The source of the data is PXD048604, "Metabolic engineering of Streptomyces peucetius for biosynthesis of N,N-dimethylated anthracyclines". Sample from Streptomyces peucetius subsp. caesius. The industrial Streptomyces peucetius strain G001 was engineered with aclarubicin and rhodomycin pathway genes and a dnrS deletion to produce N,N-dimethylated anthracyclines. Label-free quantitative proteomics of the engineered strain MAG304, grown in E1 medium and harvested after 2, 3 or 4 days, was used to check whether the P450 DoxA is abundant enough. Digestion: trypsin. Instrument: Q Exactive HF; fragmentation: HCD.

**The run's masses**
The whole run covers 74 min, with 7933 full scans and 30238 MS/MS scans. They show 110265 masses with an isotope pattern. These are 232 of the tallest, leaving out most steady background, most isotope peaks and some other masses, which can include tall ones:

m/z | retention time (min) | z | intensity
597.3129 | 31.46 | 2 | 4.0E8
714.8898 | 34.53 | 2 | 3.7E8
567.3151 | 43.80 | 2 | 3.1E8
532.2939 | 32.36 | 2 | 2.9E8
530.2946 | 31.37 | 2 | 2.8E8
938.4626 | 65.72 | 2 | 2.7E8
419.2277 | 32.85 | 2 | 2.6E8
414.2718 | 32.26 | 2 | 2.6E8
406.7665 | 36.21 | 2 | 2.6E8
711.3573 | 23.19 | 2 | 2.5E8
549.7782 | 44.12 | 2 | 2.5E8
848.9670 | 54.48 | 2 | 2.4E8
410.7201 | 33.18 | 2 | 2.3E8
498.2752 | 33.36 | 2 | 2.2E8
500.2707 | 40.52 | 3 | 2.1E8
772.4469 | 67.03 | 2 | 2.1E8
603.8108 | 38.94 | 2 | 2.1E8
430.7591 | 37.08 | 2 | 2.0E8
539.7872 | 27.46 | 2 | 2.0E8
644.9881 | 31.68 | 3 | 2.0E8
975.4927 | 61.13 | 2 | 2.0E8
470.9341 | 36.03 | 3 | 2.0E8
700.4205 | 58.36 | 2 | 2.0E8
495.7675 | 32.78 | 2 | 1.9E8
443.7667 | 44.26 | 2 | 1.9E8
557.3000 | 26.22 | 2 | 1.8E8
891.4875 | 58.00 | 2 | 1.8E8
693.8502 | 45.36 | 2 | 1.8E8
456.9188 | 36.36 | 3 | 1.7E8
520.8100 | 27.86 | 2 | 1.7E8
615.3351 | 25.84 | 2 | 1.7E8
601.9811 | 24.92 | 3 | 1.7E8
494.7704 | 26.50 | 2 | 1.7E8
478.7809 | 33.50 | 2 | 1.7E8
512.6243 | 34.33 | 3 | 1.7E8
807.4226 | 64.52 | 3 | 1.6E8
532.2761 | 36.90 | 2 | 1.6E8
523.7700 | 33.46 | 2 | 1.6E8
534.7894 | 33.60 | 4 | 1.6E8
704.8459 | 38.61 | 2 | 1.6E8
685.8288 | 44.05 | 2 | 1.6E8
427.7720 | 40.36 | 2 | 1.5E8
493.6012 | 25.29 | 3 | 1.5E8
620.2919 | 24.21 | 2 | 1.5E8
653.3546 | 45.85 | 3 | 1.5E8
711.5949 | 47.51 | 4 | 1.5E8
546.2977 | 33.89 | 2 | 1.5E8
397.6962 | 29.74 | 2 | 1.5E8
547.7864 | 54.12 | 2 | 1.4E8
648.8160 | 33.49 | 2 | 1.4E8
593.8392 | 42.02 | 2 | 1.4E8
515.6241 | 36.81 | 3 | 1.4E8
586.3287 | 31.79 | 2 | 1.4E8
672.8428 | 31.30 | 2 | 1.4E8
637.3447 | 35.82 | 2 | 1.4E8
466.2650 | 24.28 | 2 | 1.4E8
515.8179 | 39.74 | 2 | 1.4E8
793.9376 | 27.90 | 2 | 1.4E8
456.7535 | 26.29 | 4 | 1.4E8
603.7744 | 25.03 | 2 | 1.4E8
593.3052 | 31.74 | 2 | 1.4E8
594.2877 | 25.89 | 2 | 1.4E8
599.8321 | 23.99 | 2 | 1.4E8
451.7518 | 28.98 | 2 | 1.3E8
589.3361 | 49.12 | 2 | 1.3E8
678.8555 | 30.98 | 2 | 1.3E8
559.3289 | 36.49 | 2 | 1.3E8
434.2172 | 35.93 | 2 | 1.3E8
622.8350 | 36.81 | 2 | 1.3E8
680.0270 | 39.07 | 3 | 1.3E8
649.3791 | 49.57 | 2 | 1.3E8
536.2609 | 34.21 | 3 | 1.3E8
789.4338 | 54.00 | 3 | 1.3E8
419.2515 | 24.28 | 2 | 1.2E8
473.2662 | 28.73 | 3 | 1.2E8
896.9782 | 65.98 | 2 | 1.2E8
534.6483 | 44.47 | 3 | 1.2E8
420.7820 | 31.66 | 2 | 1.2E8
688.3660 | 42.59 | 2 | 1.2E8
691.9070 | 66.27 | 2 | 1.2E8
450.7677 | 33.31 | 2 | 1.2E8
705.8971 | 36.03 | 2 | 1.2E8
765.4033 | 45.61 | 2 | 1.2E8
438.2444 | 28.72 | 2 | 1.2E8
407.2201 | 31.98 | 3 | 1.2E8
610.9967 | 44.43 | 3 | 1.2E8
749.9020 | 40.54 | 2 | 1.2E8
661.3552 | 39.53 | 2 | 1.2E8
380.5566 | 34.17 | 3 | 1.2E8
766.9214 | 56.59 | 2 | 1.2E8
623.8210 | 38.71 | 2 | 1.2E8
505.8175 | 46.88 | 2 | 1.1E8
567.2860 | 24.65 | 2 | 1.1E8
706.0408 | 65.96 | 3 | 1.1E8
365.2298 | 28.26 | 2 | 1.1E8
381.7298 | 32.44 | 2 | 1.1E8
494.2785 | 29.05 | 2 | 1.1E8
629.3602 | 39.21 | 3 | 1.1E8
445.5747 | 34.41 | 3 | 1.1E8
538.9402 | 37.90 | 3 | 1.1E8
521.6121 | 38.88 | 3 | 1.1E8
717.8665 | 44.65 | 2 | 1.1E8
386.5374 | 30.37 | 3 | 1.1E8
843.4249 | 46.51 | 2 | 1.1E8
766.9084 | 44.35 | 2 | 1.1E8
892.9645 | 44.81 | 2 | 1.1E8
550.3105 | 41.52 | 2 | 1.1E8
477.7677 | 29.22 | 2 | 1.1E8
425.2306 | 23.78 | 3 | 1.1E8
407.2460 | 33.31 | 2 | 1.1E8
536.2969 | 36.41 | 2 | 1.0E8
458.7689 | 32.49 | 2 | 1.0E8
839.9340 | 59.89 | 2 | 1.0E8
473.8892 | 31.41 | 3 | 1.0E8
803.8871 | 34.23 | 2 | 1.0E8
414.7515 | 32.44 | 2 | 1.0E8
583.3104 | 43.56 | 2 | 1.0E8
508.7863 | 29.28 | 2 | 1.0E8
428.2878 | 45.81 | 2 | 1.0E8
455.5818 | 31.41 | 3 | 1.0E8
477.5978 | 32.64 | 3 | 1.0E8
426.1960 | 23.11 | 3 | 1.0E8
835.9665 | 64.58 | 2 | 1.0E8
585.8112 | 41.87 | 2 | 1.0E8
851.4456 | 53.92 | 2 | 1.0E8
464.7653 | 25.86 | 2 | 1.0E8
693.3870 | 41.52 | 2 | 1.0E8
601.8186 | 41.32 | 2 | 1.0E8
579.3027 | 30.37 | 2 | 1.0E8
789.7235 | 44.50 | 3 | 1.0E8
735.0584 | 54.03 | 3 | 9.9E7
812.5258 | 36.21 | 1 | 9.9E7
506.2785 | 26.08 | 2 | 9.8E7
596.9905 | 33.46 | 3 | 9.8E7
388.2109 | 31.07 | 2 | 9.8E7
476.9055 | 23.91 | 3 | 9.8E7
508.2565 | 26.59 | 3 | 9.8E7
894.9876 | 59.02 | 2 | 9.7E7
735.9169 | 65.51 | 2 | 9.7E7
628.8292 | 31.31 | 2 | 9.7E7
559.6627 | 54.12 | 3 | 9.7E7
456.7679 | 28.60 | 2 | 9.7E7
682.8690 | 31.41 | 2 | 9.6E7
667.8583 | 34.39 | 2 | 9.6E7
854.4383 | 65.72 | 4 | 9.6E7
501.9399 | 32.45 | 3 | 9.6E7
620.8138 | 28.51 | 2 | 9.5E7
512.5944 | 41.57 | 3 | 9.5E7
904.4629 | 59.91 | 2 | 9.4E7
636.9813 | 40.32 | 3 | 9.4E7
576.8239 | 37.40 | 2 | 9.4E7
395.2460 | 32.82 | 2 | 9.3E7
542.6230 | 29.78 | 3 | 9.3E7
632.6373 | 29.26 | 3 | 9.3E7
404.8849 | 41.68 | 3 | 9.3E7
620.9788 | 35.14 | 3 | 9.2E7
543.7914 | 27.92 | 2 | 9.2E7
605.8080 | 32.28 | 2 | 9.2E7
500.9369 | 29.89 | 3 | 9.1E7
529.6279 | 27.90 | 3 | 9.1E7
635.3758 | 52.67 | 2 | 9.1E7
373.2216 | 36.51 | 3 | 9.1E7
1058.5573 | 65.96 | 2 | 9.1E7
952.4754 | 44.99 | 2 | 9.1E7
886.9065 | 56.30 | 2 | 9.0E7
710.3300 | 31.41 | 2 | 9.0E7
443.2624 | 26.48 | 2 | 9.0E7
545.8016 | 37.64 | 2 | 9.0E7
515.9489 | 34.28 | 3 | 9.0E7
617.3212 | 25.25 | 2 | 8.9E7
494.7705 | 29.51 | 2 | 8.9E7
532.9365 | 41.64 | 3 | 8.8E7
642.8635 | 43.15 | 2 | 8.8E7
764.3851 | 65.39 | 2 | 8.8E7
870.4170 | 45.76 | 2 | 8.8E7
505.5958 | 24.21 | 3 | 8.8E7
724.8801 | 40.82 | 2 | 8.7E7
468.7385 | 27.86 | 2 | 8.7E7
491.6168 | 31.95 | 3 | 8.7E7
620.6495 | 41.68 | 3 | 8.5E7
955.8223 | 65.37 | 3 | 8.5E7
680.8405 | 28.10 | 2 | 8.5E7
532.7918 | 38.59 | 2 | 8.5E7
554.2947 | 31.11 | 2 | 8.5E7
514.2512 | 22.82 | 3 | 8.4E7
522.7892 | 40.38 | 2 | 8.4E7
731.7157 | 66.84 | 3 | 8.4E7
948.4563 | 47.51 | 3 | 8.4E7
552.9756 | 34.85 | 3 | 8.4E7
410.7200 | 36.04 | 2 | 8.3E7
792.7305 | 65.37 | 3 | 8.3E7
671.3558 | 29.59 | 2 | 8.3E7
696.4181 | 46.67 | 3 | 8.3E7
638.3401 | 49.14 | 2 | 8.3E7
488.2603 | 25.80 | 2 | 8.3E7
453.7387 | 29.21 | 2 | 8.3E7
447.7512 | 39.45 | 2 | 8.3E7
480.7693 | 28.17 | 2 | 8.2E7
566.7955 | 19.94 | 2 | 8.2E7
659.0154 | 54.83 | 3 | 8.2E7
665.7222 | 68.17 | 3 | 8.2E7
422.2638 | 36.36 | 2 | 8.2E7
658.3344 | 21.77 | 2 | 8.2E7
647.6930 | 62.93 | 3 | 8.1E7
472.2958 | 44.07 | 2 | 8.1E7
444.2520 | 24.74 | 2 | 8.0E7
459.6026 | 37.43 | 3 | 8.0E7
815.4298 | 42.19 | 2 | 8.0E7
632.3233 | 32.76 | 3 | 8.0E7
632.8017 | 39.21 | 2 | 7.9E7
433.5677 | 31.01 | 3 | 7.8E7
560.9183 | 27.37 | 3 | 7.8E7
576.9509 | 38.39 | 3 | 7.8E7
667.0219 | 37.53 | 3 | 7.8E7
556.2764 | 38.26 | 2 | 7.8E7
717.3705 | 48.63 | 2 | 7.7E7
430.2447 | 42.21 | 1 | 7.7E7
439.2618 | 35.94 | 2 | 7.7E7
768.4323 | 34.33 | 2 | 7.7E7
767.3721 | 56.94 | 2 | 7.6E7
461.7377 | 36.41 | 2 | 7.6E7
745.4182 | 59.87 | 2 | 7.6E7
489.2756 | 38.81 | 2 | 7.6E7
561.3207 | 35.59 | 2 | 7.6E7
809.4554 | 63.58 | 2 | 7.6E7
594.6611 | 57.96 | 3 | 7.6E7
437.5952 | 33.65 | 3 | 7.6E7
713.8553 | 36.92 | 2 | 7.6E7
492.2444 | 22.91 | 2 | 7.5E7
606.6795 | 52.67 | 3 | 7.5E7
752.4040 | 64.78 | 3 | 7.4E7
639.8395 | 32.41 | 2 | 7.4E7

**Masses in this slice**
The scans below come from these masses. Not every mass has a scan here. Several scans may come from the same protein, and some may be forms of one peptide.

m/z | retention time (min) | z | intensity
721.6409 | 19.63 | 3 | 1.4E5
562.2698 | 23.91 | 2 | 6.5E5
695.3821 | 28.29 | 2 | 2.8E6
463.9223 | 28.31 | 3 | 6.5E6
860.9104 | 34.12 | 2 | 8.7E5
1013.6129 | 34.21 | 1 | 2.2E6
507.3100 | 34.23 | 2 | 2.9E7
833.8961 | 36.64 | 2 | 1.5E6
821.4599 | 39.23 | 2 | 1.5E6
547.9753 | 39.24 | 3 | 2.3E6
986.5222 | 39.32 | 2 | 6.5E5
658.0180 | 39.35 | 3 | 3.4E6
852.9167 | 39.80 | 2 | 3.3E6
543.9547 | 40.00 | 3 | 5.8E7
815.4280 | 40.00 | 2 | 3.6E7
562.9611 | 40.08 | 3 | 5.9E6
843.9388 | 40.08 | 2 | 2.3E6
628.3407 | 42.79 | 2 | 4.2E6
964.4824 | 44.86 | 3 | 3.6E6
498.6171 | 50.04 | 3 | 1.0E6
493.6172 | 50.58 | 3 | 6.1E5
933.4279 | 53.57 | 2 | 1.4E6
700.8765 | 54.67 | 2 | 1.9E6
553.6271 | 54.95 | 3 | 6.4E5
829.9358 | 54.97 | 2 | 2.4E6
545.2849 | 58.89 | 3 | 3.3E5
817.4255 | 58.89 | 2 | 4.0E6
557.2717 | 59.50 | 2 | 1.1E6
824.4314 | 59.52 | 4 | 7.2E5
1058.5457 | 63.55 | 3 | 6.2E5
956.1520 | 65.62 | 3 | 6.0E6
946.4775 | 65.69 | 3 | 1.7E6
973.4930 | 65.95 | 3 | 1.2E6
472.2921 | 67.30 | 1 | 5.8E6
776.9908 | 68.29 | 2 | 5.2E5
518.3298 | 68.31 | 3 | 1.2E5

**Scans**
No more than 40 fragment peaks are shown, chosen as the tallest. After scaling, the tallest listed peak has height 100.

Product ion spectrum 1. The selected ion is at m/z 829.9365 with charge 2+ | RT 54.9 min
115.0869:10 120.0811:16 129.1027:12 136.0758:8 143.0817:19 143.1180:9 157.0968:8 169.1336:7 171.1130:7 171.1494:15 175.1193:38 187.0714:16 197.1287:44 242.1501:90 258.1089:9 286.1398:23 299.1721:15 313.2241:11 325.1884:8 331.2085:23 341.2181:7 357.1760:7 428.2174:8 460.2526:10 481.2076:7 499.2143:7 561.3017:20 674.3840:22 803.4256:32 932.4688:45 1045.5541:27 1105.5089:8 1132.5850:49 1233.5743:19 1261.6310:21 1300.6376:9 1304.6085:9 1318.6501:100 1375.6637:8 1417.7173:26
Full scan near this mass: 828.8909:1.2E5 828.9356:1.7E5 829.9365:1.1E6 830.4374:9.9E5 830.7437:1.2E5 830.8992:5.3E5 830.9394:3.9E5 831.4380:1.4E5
Matched peaks:
ion	m/z
y1 +R	175.12
y3 +GV	331.21
y4 +E	460.25
y5 +T	561.30
y6 +L	674.38
y7 +E	803.43
y8 +E	932.47
y9 +L	1045.55
y10 +S	1132.59
y11 +E	1261.63
y12 +G	1318.65
y13 +V	1417.72
b2 +AA	143.08
b3 +V	242.15
b4 +V	341.22
y12-H2O	1300.64
a2	115.09
a4	313.22
int VG-CO	129.10
int AV-CO	143.12
int VG	157.10
int AV	171.11
Sequences that fit: {"AAVVGESLEELTEGVR": "near certain, 99%"}
Likely also present: DAVAAGADEIDMVIDR [z=2] - b2 187.07, b3 286.14, b4 357.18, b5 428.22, y11 1233.57, y12 1304.61

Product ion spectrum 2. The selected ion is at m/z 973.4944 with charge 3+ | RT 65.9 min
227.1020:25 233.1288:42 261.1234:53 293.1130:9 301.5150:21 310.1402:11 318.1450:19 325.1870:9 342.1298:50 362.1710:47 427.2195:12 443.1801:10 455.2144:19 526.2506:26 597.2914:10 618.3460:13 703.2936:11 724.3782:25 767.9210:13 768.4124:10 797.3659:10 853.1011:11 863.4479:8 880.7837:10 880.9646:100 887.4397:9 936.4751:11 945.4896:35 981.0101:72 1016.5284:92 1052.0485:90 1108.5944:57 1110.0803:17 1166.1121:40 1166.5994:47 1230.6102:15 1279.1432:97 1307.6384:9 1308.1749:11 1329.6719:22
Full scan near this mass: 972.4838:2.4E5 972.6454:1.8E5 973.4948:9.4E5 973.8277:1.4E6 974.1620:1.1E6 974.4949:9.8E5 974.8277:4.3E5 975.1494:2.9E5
Matched peaks:
ion	m/z
y6	724.38
y10++	618.35
y13++ +AVE	767.92
y15++ +PE	880.96
y16++ +E	945.49
y17++ +A	981.01
y18++ +A	1016.53
y19++ +A	1052.05
y20++ +L	1108.59
y21++ +D	1166.11
y22++ +E	1230.61
y23++ +P	1279.14
y23+++	853.10
y24++ +T	1329.67
b2 +YP	261.12
b3 +T	362.17
b6 +PED	703.29
y7-NH3	863.45
y16-H2O++	936.48
a2	233.13
int PE	227.10
int PED	342.13
int TPED	443.18
int PEDL	455.21
int PEDLA	526.25
int PEDLAA	597.29
Sequences that fit: {"YPTPEDLAAAEPEAVEEIIRPTGFFR": "near certain, 99%"}

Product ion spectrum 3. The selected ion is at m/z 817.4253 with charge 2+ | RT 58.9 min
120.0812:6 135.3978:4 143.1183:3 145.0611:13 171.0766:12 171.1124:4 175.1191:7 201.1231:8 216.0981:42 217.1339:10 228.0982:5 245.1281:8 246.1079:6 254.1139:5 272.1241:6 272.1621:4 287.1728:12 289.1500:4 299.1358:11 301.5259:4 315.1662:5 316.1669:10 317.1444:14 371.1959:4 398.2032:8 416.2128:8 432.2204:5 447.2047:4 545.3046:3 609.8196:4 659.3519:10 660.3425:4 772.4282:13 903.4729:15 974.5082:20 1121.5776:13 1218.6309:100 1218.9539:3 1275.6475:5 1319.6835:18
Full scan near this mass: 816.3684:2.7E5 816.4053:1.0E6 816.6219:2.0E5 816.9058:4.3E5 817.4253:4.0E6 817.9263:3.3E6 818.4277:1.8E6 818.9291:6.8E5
Matched peaks:
ion	m/z
y1 +R	175.12
y3 +QE	432.22
y4 +L	545.30
y5 +N	659.35
y6 +I	772.43
y7 +M	903.47
y8 +A	974.51
y9 +F	1121.58
y10 +P	1218.63
y10++	609.82
y11 +T	1319.68
b2 +SG	145.06
b3 +A	216.10
b4 +V	315.17
b5 +T	416.21
b7 +PF	660.34
b5-H2O	398.20
a4	287.17
int AV-CO	143.12
int AV	171.11
int VT	201.12
int PF-CO	217.13
int PF	245.13
int AVT	272.16
int PFA	316.17
int LQE	371.20
int PFAM	447.20
imm. F	120.08
Sequences that fit: {"SGAVTPFAMINLQER": "near certain, 99%"}

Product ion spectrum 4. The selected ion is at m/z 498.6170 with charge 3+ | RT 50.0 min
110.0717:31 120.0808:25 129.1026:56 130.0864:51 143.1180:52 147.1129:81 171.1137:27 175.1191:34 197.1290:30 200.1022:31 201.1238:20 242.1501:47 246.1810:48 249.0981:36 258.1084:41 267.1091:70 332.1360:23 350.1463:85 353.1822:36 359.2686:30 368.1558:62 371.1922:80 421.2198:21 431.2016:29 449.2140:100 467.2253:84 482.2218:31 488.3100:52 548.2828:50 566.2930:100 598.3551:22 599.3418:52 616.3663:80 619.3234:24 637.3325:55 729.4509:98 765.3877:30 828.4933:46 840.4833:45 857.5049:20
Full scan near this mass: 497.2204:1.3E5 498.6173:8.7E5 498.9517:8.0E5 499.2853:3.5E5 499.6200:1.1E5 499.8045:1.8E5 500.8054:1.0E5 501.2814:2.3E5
Matched peaks:
ion	m/z
y1 +K	147.11
y2 +V	246.18
y3 +L	359.27
y4 +E	488.31
y5 +Q	616.37
y6 +L	729.45
y7 +Q	857.50
b2 +EH	267.11
b3 +T	368.16
b4 +V	467.23
b5 +V	566.29
b6 +A	637.33
b7 +Q	765.39
y1-H2O	129.10
y1-NH3	130.09
y5-H2O	598.36
y5-NH3	599.34
y7-NH3	840.48
b2-H2O	249.10
b3-H2O	350.15
b4-H2O	449.21
b5-H2O	548.28
b6-H2O	619.32
int VA-CO	143.12
int VA	171.11
int AQ	200.10
int TV	201.12
int QL	242.15
int QE	258.11
int LQE-H2O	353.18
int LQE	371.19
imm. H	110.07
Sequences that fit: {"EHTVVAQLQELVK": "toss-up, 50%", "EHTVVAQIQELVK": "toss-up, 50%"}
Source protein: Alanine--tRNA ligase (alaS, A0ABY6I5S0)

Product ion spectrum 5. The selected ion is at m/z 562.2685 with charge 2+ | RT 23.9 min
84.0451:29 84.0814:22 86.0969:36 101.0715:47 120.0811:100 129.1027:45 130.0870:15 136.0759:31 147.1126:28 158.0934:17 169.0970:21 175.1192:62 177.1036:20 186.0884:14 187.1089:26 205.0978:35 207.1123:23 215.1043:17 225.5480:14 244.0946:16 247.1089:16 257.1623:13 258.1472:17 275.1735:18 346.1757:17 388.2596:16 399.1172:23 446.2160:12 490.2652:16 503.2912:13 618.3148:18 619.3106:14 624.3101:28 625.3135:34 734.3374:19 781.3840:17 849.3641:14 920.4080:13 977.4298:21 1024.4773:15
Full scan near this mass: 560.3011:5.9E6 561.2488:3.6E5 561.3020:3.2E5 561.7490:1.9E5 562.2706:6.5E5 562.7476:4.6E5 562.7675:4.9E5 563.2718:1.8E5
Matched peaks:
ion	m/z
y1 +K	147.11
y2 +Q	275.17
y3 +L	388.26
y4 +D	503.29
y5 +D	618.31
y6 +Y	781.38
y8 +DQ	1024.48
b2 +VD	215.10
b7	849.36
b8 +Q	977.43
y1-H2O	129.10
y1-NH3	130.09
y2-H2O	257.16
y2-NH3	258.15
y7-H2O++	446.22
a2	187.11
imm. Q-NH3	84.05
imm. K-NH3	84.08
imm. L/I	86.10
imm. Q	101.07
imm. Y	136.08
Sequences that fit: {"VDQYDDLQK": "near certain, 99%"}

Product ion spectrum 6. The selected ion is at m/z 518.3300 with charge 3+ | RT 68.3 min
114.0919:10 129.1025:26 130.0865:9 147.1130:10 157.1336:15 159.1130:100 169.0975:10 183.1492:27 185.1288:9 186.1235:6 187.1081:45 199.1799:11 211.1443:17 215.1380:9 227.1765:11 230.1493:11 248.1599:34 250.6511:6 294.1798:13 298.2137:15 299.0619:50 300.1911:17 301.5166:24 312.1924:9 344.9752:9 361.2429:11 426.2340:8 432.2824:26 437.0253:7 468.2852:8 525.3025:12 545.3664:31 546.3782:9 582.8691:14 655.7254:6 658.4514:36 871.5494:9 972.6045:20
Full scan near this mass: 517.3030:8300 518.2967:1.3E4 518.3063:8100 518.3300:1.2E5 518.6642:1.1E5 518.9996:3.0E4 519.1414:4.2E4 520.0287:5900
Matched peaks:
ion	m/z
y1 +K	147.11
y2 +T	248.16
y3 +L	361.24
y4 +A	432.28
y5 +I	545.37
y6 +L	658.45
y8 +NV	871.55
y9 +T	972.60
b2 +SV	187.11
b3 +I	300.19
b5 +AP	468.29
y1-H2O	129.10
y1-NH3	130.09
y2-H2O	230.15
y11-H2O++	582.87
b2-H2O	169.10
a2	159.11
int IA-CO	157.13
int PL-CO	183.15
int IA	185.13
int LI-CO	199.18
int PL	211.14
int LT	215.14
int LI	227.18
int PLT-H2O	294.18
int LIA	298.21
int PLT	312.19
int PLTN	426.23
int PLTNV	525.30
Sequences that fit: {"SVIAPLTNVLIALTK": "near certain, 99%"}
Source protein: Amino acid ABC transporter permease (OGH68_27320, A0ABY6ICR2)

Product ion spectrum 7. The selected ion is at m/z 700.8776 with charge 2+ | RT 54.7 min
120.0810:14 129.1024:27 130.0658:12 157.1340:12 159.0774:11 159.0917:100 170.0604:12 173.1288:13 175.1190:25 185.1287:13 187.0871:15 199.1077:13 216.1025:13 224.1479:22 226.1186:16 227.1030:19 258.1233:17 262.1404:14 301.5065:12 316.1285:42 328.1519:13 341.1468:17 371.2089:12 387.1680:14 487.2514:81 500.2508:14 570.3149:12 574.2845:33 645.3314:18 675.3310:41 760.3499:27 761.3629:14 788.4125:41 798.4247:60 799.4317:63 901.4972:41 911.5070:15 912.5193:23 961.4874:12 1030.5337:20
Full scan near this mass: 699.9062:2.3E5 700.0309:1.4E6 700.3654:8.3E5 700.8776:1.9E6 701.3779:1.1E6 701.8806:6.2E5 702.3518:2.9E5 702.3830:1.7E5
Matched peaks:
ion	m/z
y2 +DK	262.14
y4 +PQ	487.25
y5 +S	574.28
y6 +T	675.33
y7 +L	788.41
y8 +L	901.50
y9 +E	1030.53
b2 +LA	185.13
b3 +W	371.21
b4 +E	500.25
y1-H2O	129.10
a2	157.13
int PQ	226.12
int AW	258.12
int WE	316.13
int PQD	341.15
int AWE	387.17
imm. W	159.09
Sequences that fit: {"LAWELLTSPQDK": "near certain, 99%"}
Source protein: Alanine--tRNA ligase (alaS, A0ABY6I5S0)

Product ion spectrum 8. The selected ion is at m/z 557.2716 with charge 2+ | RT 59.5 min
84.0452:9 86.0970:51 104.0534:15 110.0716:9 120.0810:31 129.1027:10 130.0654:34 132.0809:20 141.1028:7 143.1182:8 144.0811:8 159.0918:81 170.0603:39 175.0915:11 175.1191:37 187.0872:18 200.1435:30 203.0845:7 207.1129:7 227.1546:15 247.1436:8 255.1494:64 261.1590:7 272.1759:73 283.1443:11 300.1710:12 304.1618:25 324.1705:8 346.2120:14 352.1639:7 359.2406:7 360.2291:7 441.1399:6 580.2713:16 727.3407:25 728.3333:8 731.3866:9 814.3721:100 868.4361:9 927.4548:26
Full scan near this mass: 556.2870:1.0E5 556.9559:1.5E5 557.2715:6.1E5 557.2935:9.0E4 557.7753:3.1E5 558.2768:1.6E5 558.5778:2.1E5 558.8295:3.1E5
Matched peaks:
ion	m/z
y1 +R	175.12
y2 +E	304.16
y4 +FE	580.27
y5 +F	727.34
y6 +S	814.37
y7 +L	927.45
b2 +WL	300.17
a2	272.18
imm. E-H2O	84.05
imm. L/I	86.10
imm. F	120.08
imm. W	159.09
Sequences that fit: {"WLSFFEER": "near certain, 99%"}
Source protein: Alanine--tRNA ligase (alaS, A0ABY6I5S0)

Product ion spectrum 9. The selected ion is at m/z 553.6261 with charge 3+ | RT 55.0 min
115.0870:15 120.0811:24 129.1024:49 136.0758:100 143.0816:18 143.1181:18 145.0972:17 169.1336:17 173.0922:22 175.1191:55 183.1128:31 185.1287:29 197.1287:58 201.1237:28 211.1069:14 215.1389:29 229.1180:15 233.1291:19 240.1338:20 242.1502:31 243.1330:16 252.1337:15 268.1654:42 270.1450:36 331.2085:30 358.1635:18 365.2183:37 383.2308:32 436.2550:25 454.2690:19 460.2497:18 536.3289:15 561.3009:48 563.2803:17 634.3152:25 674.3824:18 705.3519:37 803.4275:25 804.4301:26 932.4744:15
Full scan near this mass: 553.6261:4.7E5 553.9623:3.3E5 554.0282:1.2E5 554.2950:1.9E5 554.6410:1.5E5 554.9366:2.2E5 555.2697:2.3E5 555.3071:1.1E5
Same neutral mass as scan 1, in a different charge state and at about the same time. Shared peaks include scan 1's b3, y1, y3, y4, y5, y6, y7 and y8.
Matched peaks:
ion	m/z
y1 +R	175.12
y3 +GV	331.21
y4 +E	460.25
y5 +T	561.30
y6 +L	674.38
y7 +E	803.43
y8 +E	932.47
b2 +AA	143.08
b3 +V	242.15
a2	115.09
Sequences that fit: {"AAVVGESLEELTEGVR": "near certain, 99%"}

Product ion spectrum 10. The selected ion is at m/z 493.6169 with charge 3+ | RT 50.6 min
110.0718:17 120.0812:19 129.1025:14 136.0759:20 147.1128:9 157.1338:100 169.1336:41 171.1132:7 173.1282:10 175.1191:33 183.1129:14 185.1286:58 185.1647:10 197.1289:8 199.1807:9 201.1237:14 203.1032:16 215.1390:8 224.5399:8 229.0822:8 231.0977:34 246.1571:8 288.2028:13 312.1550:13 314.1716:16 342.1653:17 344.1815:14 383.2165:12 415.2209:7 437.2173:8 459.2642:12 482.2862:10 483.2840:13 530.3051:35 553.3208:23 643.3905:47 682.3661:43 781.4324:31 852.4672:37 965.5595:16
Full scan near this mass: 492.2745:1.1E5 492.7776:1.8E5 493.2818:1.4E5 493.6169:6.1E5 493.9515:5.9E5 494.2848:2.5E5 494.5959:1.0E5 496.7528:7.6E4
Matched peaks:
ion	m/z
y1 +R	175.12
y2 +A	246.16
y3 +H	383.22
y4 +V	482.29
y5 +A	553.32
y6 +E	682.37
y7 +V	781.43
y8 +A	852.47
y9 +L	965.56
y9++	483.28
b2 +AL	185.13
a2	157.13
int AV	171.11
int VT-CO	173.13
int VT-H2O	183.11
int VT	201.12
int TE-CO	203.10
int TE	231.10
int ELA	314.17
int TEL	344.18
int TELA	415.22
int EAVH	437.22
imm. H	110.07
Sequences that fit: {"ALVTELAVEAVHAR": "near certain, 99%"}
Source protein: DNA primase (dnaG, A0ABY6I4U3)

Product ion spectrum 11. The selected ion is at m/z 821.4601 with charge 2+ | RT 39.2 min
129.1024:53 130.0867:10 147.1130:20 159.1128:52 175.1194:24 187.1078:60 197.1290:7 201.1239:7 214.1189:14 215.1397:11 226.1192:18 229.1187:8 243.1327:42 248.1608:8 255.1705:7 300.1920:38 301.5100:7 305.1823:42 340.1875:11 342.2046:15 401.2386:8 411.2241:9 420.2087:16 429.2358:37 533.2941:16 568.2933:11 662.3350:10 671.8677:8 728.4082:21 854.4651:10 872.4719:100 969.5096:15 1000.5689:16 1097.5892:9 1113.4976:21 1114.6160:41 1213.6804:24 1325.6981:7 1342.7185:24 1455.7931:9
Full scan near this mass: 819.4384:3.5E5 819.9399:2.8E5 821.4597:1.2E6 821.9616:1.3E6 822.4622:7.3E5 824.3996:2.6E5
Matched peaks:
ion	m/z
y1 +K	147.11
y2 +T	248.16
y3 +G	305.18
y4 +D	420.21
y5 +I	533.29
y6 +E	662.34
y8 +PL	872.47
y9 +K	1000.57
y10 +N	1114.62
y11 +V	1213.68
y12 +E	1342.72
y12++	671.87
y13++ +I	728.41
b2 +SV	187.11
b3 +I	300.19
b4 +E	429.24
y1-H2O	129.10
y1-NH3	130.09
y8-H2O	854.47
y10-NH3	1097.59
y12-NH3	1325.70
b4-H2O	411.22
a2	159.11
a4	401.24
int EV-CO	201.12
int VN	214.12
int IE-CO	215.14
int EV	229.12
int IE	243.13
int PLE	340.19
int VIE	342.20
Sequences that fit: {"SVIEVNKPLEIDGTK": "near certain, 99%"}

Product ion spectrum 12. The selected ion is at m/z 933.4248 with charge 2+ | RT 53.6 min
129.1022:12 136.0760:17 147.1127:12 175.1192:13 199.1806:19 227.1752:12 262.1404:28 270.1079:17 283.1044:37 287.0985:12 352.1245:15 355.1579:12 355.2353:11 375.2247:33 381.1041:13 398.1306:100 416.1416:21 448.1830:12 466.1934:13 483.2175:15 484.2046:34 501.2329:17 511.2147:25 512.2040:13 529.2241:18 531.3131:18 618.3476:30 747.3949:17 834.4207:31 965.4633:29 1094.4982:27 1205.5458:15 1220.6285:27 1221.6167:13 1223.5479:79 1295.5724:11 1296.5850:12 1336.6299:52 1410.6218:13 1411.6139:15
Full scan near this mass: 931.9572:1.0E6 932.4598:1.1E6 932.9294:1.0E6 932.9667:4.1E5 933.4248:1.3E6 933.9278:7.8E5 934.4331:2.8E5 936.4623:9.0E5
Matched peaks: no ion series assigned
Sequences that fit: no peptide assigned

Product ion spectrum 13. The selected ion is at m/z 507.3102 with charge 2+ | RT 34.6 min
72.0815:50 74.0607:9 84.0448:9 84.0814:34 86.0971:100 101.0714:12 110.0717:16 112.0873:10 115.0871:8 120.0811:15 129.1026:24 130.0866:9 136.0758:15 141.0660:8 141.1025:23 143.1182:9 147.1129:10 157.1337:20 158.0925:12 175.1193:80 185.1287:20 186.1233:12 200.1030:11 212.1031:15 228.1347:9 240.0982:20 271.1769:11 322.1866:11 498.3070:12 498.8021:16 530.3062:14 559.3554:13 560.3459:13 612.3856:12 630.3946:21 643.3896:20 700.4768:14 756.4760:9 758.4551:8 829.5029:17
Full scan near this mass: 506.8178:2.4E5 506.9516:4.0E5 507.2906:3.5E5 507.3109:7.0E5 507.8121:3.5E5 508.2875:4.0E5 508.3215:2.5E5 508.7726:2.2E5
Matched peaks:
ion	m/z
y1 +R	175.12
y5	559.36
y6 +A	630.39
y7 +Q	758.46
b2 +LA	185.13
y1-NH3	158.09
y2-NH3	271.18
y6-H2O	612.39
a2	157.13
precursor-H2O++	498.31
int AQ	200.10
imm. T	74.06
imm. Q-NH3	84.04
imm. L/I	86.10
imm. Q	101.07
imm. R-NH3	112.09
Sequences that fit: {"LAAQAGITLR": "near certain, 99%"}
Source protein: DNA primase (dnaG, A0ABY6I4U3)

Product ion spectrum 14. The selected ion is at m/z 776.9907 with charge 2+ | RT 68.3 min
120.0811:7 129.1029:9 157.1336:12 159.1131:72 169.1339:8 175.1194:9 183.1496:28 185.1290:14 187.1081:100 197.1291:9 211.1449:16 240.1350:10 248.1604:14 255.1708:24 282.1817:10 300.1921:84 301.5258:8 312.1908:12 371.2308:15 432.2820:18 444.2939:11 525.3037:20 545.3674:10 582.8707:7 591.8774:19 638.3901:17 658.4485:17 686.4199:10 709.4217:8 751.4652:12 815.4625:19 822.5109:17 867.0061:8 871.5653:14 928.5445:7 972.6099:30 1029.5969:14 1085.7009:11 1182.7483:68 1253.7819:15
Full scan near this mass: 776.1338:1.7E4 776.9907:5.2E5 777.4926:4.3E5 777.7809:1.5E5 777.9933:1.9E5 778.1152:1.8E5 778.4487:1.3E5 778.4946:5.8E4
Same neutral mass as scan 6, in a different charge state and at about the same time. Recurring here: that scan's b2, b3, y2, y4, y5, y6, y8 and y9.
Matched peaks:
ion	m/z
y2 +TK	248.16
y4 +AL	432.28
y5 +I	545.37
y6 +L	658.45
y8 +NV	871.57
y9 +T	972.61
y10 +L	1085.70
y11 +P	1182.75
y11++	591.88
y12 +A	1253.78
b2 +SV	187.11
b3 +I	300.19
b4 +A	371.23
y1-H2O	129.10
y11-H2O++	582.87
b3-H2O	282.18
a2	159.11
int PL-CO	183.15
int PL	211.14
int PLT	312.19
int PLTNV	525.30
int PLTNVL	638.39
Sequences that fit: {"SVIAPLTNVLIALTK": "near certain, 99%"}
Source protein: Amino acid ABC transporter permease (OGH68_27320, A0ABY6ICR2)
Likely also present: LAGTVPDPELPVLTLEELGVIR [z=3] - y1 175.12, b2 185.13, y4 444.29, y6 686.42, y7 815.46, y8 928.54, y9 1029.60

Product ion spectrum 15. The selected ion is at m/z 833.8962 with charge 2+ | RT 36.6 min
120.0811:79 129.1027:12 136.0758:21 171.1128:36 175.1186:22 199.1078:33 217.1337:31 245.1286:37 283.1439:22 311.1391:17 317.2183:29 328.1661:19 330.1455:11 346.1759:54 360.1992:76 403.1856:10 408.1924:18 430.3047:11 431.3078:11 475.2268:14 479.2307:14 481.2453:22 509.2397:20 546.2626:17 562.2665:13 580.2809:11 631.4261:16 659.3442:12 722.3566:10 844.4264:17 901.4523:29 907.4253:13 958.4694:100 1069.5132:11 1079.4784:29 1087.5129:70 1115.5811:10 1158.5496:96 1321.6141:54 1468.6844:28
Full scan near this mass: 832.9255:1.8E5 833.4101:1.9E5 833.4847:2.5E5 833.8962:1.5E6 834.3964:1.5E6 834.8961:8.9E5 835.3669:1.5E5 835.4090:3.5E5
Matched peaks:
ion	m/z
y1 +R	175.12
y3 +QG	360.20
y4 +D	475.23
y5 +A	546.26
y6 +L	659.34
y8 +GQ	844.43
y9 +G	901.45
y10 +G	958.47
y11 +E	1087.51
y12 +A	1158.55
y13 +Y	1321.61
y14 +F	1468.68
b2 +TP	199.11
b3 +F	346.18
b4 +Y	509.24
b5 +A	580.28
b3-H2O	328.17
b5-H2O	562.27
a2	171.11
a4	481.25
int PF-CO	217.13
int PF	245.13
int FY-CO	283.14
int FY	311.14
int PFY	408.19
int PFYA	479.23
imm. F	120.08
imm. Y	136.08
Sequences that fit: {"TPFYAEGGGQLADQGR": "near certain, 99%"}
Source protein: Alanine--tRNA ligase (alaS, A0ABY6I5S0)

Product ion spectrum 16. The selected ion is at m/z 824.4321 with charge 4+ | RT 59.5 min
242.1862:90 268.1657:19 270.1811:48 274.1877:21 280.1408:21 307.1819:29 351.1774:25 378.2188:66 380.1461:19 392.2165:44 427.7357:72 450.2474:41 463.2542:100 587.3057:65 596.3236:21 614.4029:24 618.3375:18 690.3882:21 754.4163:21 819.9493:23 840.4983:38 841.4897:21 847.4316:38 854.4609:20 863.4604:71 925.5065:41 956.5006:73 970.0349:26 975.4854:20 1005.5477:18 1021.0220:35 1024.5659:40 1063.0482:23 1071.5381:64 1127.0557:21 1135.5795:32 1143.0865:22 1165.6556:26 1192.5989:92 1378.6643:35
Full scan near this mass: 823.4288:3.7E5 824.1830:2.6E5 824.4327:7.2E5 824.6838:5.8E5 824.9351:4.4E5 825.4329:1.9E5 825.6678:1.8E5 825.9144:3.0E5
Matched peaks:
ion	m/z
y6	614.40
y8 +PE	840.50
y11 +PVE	1165.66
y13++ +WR	754.42
y14++ +M	819.95
y15++ +S	863.46
y16++ +W	956.50
y17++ +E	1021.02
y18++ +T	1071.54
y19++ +Q	1135.58
b3 +AAH	280.14
b4 +A	351.18
b5 +V	450.25
b6 +H	587.31
b8++ +PV	392.22
b9 +A	854.46
b9++	427.74
b10 +A	925.51
b10++	463.25
b11 +V	1024.57
y18-NH3++	1063.05
y19-NH3++	1127.06
b13-H2O++	618.34
int PVA	268.17
Sequences that fit: {"AAHAVHPVAAVQTEWSMWRPVEPELLAAAR selected as M+1": "near certain, 99%"}

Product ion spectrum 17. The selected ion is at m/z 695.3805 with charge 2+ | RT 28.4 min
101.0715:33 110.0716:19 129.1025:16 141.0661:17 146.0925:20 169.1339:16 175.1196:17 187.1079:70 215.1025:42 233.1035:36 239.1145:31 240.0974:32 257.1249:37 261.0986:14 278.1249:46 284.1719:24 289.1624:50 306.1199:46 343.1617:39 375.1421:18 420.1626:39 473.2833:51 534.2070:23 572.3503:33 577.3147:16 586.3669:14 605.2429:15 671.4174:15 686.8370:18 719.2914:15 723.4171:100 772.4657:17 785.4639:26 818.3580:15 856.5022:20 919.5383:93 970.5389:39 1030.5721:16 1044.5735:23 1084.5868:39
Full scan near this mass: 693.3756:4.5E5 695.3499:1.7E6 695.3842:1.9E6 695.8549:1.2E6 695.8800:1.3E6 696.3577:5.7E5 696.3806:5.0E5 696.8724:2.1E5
Matched peaks:
ion	m/z
y2 +HK	284.17
y7	723.42
y9 +PV	919.54
b2 +DV	215.10
b3 +Q	343.16
y1-H2O	129.10
y10-NH3	1030.57
a2	187.11
imm. Q	101.07
imm. H	110.07
Sequences that fit: {"DVQQPVPGVSVHK": "very likely, 90%"}
Source protein: Alanine--tRNA ligase (alaS, A0ABY6I5S0)

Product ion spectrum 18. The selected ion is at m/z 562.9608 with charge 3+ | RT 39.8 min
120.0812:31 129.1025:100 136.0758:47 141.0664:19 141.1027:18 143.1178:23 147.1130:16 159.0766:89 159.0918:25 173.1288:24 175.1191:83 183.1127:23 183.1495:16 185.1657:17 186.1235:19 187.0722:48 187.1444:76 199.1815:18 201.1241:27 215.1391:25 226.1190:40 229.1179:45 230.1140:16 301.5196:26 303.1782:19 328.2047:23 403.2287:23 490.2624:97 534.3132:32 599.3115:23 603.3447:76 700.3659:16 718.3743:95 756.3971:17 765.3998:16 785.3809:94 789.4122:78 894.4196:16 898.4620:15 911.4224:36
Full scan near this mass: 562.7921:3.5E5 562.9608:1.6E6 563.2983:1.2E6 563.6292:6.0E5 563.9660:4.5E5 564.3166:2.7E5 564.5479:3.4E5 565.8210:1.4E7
Matched peaks:
ion	m/z
y1 +R	175.12
y3 +VE	403.23
y4 +S	490.26
y5 +L	603.34
y6 +D	718.37
y7 +A	789.41
b2 +DA	187.07
b7	785.38
b8 +I	898.46
b11++ +ADL	599.31
y6-H2O	700.37
a2	159.08
int LS-CO	173.13
int LS-H2O	183.11
int LS	201.12
int DL	229.12
Sequences that fit: {"DALGK(+57.02)ENIADLSVER": "toss-up, 60%", "DALGKE(+57.02)NIADLSVER": "long shot, 10%", "none of these": "long shot, 30%"}

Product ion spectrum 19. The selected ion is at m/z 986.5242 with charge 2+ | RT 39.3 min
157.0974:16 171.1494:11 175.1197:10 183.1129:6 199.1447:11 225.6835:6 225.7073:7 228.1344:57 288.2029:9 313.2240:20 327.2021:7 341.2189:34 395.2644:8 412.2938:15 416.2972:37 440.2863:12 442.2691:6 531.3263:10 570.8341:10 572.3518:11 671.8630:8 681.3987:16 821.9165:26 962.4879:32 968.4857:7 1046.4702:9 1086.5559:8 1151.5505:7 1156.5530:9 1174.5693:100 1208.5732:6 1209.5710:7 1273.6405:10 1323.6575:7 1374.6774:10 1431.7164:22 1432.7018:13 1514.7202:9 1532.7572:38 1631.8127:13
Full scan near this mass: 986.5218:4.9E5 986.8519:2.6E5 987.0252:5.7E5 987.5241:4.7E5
Matched peaks:
ion	m/z
y3 +LRK	416.30
y4 +D	531.33
y9	962.49
y11 +PD	1174.57
y12 +V	1273.64
y13 +T	1374.68
y14 +G	1431.72
y15 +T	1532.76
y16 +V	1631.81
b2 +GV	157.10
b3 +A	228.13
b4 +L	341.22
b5 +V	440.29
y11-H2O	1156.55
b8-H2O	681.40
a4	313.22
a5	412.29
Sequences that fit: {"GVALVTGTVPDGTSADDLRK": "near certain, 99%"}
Source protein: Alanine--tRNA ligase (alaS, A0ABY6I5S0)

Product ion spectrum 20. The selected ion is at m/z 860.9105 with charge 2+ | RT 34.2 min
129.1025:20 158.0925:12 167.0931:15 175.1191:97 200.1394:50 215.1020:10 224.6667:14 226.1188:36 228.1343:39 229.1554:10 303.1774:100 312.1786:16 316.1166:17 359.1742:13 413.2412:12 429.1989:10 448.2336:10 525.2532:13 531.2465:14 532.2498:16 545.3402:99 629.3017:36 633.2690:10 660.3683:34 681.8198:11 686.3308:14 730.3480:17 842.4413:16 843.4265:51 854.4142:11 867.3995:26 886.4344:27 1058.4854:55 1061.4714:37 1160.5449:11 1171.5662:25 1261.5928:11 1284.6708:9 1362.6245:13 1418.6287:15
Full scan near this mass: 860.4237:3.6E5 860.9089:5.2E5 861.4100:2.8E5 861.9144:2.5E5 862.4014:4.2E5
Matched peaks:
ion	m/z
y1 +R	175.12
y5	532.25
y6 +P	629.30
y7 +T	730.35
y9 +GV	886.43
y11 +GD	1058.49
y12 +I	1171.57
y13 +L	1284.67
y1-NH3	158.09
Sequences that fit: {"TSTM(+15.99)LIGDGVTPGNEGR": "near certain, 99%"}
Source protein: Alanine--tRNA ligase (alaS, A0ABY6I5S0)

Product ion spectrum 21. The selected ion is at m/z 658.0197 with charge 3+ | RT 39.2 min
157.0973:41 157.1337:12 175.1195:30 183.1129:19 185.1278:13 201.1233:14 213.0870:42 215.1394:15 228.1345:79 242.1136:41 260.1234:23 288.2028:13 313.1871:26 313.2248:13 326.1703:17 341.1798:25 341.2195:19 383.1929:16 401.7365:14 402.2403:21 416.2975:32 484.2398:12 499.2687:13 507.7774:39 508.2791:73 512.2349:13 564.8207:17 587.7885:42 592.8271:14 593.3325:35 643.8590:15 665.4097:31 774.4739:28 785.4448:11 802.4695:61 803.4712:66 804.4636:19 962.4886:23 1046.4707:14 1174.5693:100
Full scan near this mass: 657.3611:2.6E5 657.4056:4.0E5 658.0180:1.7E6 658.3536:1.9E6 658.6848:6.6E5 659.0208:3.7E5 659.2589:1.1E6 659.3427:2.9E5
The same neutral mass as scan 19, in a different charge state and at about the same time. Shared peaks include that scan's b2, b3, b4, y3, y9 and y11.
Matched peaks:
ion	m/z
y3 +LRK	416.30
y9	962.49
y11 +PD	1174.57
y11++	587.79
b2 +GV	157.10
b3 +A	228.13
b4 +L	341.22
a4	313.22
int TGT-H2O	242.11
int TGT	260.12
Sequences that fit: {"GVALVTGTVPDGTSADDLRK": "very likely, 90%"}
Source protein: Alanine--tRNA ligase (alaS, A0ABY6I5S0)

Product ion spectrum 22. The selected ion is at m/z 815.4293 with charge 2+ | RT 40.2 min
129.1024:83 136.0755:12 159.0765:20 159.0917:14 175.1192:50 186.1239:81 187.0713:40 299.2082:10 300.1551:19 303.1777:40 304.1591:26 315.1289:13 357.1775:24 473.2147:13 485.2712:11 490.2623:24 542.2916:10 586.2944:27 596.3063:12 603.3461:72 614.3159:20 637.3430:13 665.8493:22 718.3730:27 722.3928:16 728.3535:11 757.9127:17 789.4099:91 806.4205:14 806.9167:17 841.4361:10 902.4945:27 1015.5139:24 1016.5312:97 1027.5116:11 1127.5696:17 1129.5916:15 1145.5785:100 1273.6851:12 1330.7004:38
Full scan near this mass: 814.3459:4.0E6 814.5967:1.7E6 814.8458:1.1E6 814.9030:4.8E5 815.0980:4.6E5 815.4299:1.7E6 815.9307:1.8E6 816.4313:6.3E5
Matched peaks:
ion	m/z
y1 +R	175.12
y2 +E	304.16
y4 +SV	490.26
y5 +L	603.35
y6 +D	718.37
y7 +A	789.41
y8 +I	902.49
y9 +N	1016.53
y10 +E	1145.58
y11 +K	1273.69
y11++	637.34
y12 +G	1330.70
y12++	665.85
y13++ +L	722.39
y14++ +A	757.91
b2 +DA	187.07
b3 +L	300.16
b4 +G	357.18
b5 +K	485.27
b6 +E	614.32
b7 +N	728.35
b8 +I	841.44
b10 +AD	1027.51
y10-H2O	1127.57
b6-H2O	596.31
a2	159.08
precursor-H2O++	806.42
precursor-NH3++	806.92
int GK	186.12
int LGK	299.21
Sequences that fit: {"DALGKENIADLSVER": "near certain, 99%"}

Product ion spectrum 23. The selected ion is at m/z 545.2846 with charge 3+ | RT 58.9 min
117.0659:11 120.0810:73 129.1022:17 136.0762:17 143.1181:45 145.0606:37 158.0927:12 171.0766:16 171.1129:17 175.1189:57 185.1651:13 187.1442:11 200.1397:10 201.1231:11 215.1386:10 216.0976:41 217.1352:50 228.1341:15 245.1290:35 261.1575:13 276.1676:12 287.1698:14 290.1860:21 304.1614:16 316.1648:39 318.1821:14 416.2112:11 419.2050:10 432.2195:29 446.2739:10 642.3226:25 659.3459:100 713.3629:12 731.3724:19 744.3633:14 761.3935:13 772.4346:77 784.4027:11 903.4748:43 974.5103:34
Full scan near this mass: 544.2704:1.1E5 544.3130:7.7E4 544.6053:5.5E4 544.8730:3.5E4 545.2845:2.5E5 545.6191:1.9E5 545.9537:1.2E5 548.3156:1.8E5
Same neutral mass as scan 3, in a different charge state and at about the same time. Shared peaks include scan 3's b3, b5, y1, y3, y5, y6, y7 and y8.
Matched peaks:
ion	m/z
y1 +R	175.12
y2 +E	304.16
y3 +Q	432.22
y5 +NL	659.35
y6 +I	772.43
y7 +M	903.47
y8 +A	974.51
b2 +SG	145.06
b3 +A	216.10
b5 +VT	416.21
b8 +PFA	731.37
y1-NH3	158.09
b7-H2O	642.32
b8-H2O	713.36
a2	117.07
int AV-CO	143.12
int AV	171.11
int IN-CO	200.14
int VT	201.12
int PF-CO	217.14
int IN	228.13
int PF	245.13
int PFA	316.16
imm. F	120.08
Sequences that fit: {"SGAVTPFAMINLQER": "near certain, 99%"}

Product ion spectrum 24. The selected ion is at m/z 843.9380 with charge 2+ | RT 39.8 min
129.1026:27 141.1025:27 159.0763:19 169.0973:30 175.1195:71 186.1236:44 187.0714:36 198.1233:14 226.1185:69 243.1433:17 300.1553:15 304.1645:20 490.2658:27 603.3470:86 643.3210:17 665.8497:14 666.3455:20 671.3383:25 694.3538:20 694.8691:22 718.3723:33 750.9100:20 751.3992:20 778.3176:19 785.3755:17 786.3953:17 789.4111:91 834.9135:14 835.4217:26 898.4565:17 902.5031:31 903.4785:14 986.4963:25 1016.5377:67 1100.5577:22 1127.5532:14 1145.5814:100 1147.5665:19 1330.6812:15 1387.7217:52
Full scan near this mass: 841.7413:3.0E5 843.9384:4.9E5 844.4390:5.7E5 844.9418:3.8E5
Relative to scan 22, the neutral mass is about 57.02 Da heavier. The peaks in common include scan 22's y2, y4, y5, y6, y7, y8, y9 and y10. Moved by the same mass, divided by the ion's charge: that scan's b6 to 671.34, b7 to 785.38, b8 to 898.46, y11 to 1330.68, y11++ to 665.85.
Matched peaks:
ion	m/z
y1 +R	175.12
y2 +E	304.16
y4 +SV	490.27
y5 +L	603.35
y6 +D	718.37
y7 +A	789.41
y8 +I	902.50
y9 +N	1016.54
y10 +E	1145.58
y11 +K(+57.02)	1330.68
y11++	665.85
y12 +G	1387.72
y12++	694.35
y13++ +L	750.91
b2 +DA	187.07
b3 +L	300.16
b6 +GK(+57.02)E	671.34
b7 +N	785.38
b8 +I	898.46
a2	159.08
precursor-NH3++	835.42
int GK(+57.02)	243.14
y11++ iso1	666.35
Sequences that fit: {"DALGK(+57.02)ENIADLSVER": "likely, 75%", "none of these": "long shot, 25%"}

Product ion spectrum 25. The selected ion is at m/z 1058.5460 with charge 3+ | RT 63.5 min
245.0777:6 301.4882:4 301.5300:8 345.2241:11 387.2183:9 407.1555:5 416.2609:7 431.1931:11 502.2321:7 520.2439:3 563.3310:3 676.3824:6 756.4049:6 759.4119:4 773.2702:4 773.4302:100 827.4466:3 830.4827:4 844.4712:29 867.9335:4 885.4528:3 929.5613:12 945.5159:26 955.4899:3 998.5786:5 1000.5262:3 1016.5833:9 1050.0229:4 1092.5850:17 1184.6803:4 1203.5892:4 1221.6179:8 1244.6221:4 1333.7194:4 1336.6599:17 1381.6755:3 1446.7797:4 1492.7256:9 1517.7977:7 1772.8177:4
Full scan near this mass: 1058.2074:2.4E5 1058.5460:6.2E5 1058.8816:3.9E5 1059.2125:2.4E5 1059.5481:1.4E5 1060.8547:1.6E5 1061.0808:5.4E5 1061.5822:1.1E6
Matched peaks:
ion	m/z
y3 +AVR	345.22
y4 +A	416.26
y6 +PY	676.38
y7 +P	773.43
y7++	387.22
y8 +A	844.47
y9 +T	945.52
y10 +F	1092.59
y11 +E	1221.62
y12 +D	1336.66
y14 +GV	1492.73
b5	563.33
b8 +PGL	830.48
b9 +V	929.56
b10 +S	1016.58
b12 +PA	1184.68
b14 +FD	1446.78
b15 +A	1517.80
b15++	759.41
y7-NH3	756.40
y8-NH3	827.45
b10-H2O	998.58
int DE	245.08
int DAYG	407.16
int PAFD	431.19
int PAFDA	502.23
Sequences that fit: {"LALQHPGLVSPAFDAYGVDEFTAPPYAAVR selected as M+1": "near certain, 99%"}
Source protein: DNA primase (dnaG, A0ABY6I4U3)

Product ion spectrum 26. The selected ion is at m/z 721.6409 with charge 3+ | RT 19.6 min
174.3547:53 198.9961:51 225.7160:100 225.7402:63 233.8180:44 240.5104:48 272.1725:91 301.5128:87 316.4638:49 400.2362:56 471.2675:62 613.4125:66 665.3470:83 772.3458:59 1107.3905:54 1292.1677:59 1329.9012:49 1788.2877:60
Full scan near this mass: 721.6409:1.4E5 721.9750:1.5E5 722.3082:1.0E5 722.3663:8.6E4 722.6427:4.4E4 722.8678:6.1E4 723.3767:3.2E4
Matched peaks:
ion	m/z
y2 +PR	272.17
y3 +Q	400.24
y4 +A	471.27
y6 +GH	665.35
b8	772.35
Sequences that fit: {"AGRVDTDGYC(+57.02)ENC(+57.02)GHAQPR": "very likely, 90%"}
Source protein: Protein phosphatase 2C domain-containing protein (OGH68_12160, A0ABY6I5A5)

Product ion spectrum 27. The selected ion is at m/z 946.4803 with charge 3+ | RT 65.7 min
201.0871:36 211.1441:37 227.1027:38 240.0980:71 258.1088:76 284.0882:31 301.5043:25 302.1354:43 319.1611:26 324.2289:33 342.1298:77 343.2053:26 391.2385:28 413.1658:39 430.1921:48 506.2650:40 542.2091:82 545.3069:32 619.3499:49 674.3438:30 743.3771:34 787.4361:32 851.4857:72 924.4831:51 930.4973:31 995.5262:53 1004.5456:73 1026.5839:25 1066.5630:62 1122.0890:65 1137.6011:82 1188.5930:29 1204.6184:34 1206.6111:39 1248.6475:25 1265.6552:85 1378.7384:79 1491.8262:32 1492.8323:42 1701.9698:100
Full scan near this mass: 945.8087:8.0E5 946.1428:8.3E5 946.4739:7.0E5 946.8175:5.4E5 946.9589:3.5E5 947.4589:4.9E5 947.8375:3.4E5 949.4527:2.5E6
Matched peaks:
ion	m/z
y5	545.31
y6 +E	674.34
y7 +L	787.44
y8 +H	924.48
y9 +A	995.53
y10 +A	1066.56
y11 +A	1137.60
y12 +Q	1265.66
y13 +L	1378.74
y14 +L	1491.83
y16 +PL	1701.97
y16++	851.49
y21++	1122.09
b3 +TAE	302.14
b4 +Q	430.19
y12-NH3	1248.65
b4-NH3	413.17
int AE	201.09
int PL	211.14
int PE	227.10
int EQ-H2O	240.10
int EQ	258.11
int PLL	324.23
int PED	342.13
int PEDAE	542.21
y14 iso1	1492.83
Sequences that fit: {"TAEQYPEDAEPLLLQAAAHLELAGER selected as M+2": "near certain, 99%"}
Source protein: SEC-C domain-containing protein (OGH68_12980, A0ABY6I8J0)

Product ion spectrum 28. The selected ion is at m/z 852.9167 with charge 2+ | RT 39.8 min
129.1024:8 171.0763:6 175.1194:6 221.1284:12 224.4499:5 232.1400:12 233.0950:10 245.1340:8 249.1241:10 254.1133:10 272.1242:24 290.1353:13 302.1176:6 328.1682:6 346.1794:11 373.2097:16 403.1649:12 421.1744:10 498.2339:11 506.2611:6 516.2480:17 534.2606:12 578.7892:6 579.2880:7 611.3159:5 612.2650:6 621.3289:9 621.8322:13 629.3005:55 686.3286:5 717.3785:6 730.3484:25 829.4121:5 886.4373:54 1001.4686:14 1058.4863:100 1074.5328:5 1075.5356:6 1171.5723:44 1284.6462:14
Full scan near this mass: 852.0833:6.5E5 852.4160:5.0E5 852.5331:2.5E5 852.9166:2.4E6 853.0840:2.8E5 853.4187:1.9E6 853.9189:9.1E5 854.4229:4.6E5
Against scan 20, this peptide measures about 15.99 Da lighter. Recurring here: scan 20's y1, y6, y7, y9, y11, y12 and y13.
Matched peaks:
ion	m/z
y1 +R	175.12
y2 +G	232.14
y6	629.30
y7 +T	730.35
y8 +V	829.41
y9 +G	886.44
y10 +D	1001.47
y11 +G	1058.49
y12 +I	1171.57
y13 +L	1284.65
b3 +TST	290.14
b4 +M	421.17
b5 +L	534.26
b2-H2O	171.08
b3-H2O	272.12
b4-H2O	403.16
b5-H2O	516.25
a5	506.26
int TM	233.10
int ML	245.13
int TML-H2O	328.17
int TML	346.18
Sequences that fit: {"TSTMLIGDGVTPGNEGR": "near certain, 99%"}
Source protein: Alanine--tRNA ligase (alaS, A0ABY6I5S0)

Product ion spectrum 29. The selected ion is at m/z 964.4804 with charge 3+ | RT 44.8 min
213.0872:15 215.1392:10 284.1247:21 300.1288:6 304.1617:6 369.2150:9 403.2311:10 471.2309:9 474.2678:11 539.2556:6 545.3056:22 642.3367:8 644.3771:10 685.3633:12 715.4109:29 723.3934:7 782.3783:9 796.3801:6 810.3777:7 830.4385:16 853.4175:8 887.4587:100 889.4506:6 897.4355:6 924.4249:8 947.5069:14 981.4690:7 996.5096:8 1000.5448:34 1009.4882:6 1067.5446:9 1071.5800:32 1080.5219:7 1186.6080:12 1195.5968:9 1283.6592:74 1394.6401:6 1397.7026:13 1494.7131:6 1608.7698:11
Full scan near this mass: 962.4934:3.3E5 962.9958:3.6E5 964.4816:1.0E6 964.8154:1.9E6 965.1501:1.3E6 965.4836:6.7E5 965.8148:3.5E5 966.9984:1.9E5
Matched peaks:
ion	m/z
y2 +ER	304.16
y3 +V	403.23
y4 +A	474.27
y5 +A	545.31
y6 +V	644.38
y7 +A	715.41
y8 +D	830.44
y9 +G	887.46
y10 +I	1000.54
y11 +A	1071.58
y12 +D	1186.61
y13 +P	1283.66
y13++	642.34
y14 +N	1397.70
b2 +TL	215.14
b9	685.36
b11 +PD	897.44
b12 +V	996.51
b13 +A	1067.54
b14 +Q	1195.60
b19	1608.77
b20++ +P	853.42
b8-H2O	539.26
b19-NH3++	796.38
int PD	213.09
int PDA	284.12
int GQN	300.13
Sequences that fit: {"TLGGGGGGKPDVAQGGGQNPDAIGDAVAAVER": "near certain, 99%"}
Source protein: Alanine--tRNA ligase (alaS, A0ABY6I5S0)

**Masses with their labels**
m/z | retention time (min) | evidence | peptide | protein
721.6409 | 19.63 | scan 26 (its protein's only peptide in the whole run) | AGRVDTDGYC(+57.02)ENC(+57.02)GHAQPR | Protein phosphatase 2C domain-containing protein (A0ABY6I5A5) (rests on one peptide)
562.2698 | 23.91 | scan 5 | VDQYDDLQK | -
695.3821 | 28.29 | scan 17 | DVQQPVPGVSVHK | alaS
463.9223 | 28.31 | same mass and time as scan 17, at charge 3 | DVQQPVPGVSVHK | alaS
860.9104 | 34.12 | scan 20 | TSTM(+15.99)LIGDGVTPGNEGR | alaS
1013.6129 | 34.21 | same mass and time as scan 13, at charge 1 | LAAQAGITLR | dnaG
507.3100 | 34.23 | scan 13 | LAAQAGITLR | dnaG
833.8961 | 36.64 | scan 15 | TPFYAEGGGQLADQGR | alaS
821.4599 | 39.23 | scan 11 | SVIEVNKPLEIDGTK | -
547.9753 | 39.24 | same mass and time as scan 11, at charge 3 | SVIEVNKPLEIDGTK | -
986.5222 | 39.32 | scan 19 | GVALVTGTVPDGTSADDLRK | alaS
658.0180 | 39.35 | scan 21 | GVALVTGTVPDGTSADDLRK | alaS
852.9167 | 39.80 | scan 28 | TSTMLIGDGVTPGNEGR | alaS
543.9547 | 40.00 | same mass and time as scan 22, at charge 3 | DALGKENIADLSVER | -
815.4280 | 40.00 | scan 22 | DALGKENIADLSVER | -
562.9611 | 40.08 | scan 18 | DALGK(+57.02)ENIADLSVER (uncertain) | -
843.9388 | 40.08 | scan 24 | DALGK(+57.02)ENIADLSVER (uncertain) | -
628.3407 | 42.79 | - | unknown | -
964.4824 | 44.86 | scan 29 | TLGGGGGGKPDVAQGGGQNPDAIGDAVAAVER | alaS
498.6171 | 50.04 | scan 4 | EHTVVAQLQELVK (I or L uncertain) | alaS
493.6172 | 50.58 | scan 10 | ALVTELAVEAVHAR | dnaG
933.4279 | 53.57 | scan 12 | unknown | -
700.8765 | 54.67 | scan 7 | LAWELLTSPQDK | alaS
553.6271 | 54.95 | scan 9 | AAVVGESLEELTEGVR | -
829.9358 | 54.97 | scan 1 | AAVVGESLEELTEGVR | -
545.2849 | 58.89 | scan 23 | SGAVTPFAMINLQER | -
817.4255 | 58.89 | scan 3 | SGAVTPFAMINLQER | -
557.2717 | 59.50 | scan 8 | WLSFFEER | alaS
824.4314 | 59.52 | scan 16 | AAHAVHPVAAVQTEWSMWRPVEPELLAAAR selected as M+1 | -
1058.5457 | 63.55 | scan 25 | LALQHPGLVSPAFDAYGVDEFTAPPYAAVR selected as M+1 | dnaG
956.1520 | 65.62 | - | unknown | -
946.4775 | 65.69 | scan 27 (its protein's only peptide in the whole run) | TAEQYPEDAEPLLLQAAAHLELAGER selected as M+2 | SEC-C domain-containing protein (A0ABY6I8J0) (rests on one peptide)
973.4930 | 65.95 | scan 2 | YPTPEDLAAAEPEAVEEIIRPTGFFR | -
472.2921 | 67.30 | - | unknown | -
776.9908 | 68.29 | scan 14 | SVIAPLTNVLIALTK | Amino acid ABC transporter permease (A0ABY6ICR2)
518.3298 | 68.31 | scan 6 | SVIAPLTNVLIALTK | Amino acid ABC transporter permease (A0ABY6ICR2)

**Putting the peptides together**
- Scans 4, 7, 8, 15, 17, 19, 20, 21, 28 and 29: 8 peptides of Alanine--tRNA ligase (alaS, A0ABY6I5S0). These scans cover residues 10-17, 103-114, 287-303, 503-518, 531-543, 719-731, 779-798 and 852-883 of its 889 residues.
- Scans 10, 13 and 25: 3 peptides of DNA primase (dnaG, A0ABY6I4U3). These scans cover residues 90-99, 493-522 and 556-569 of its 636 residues.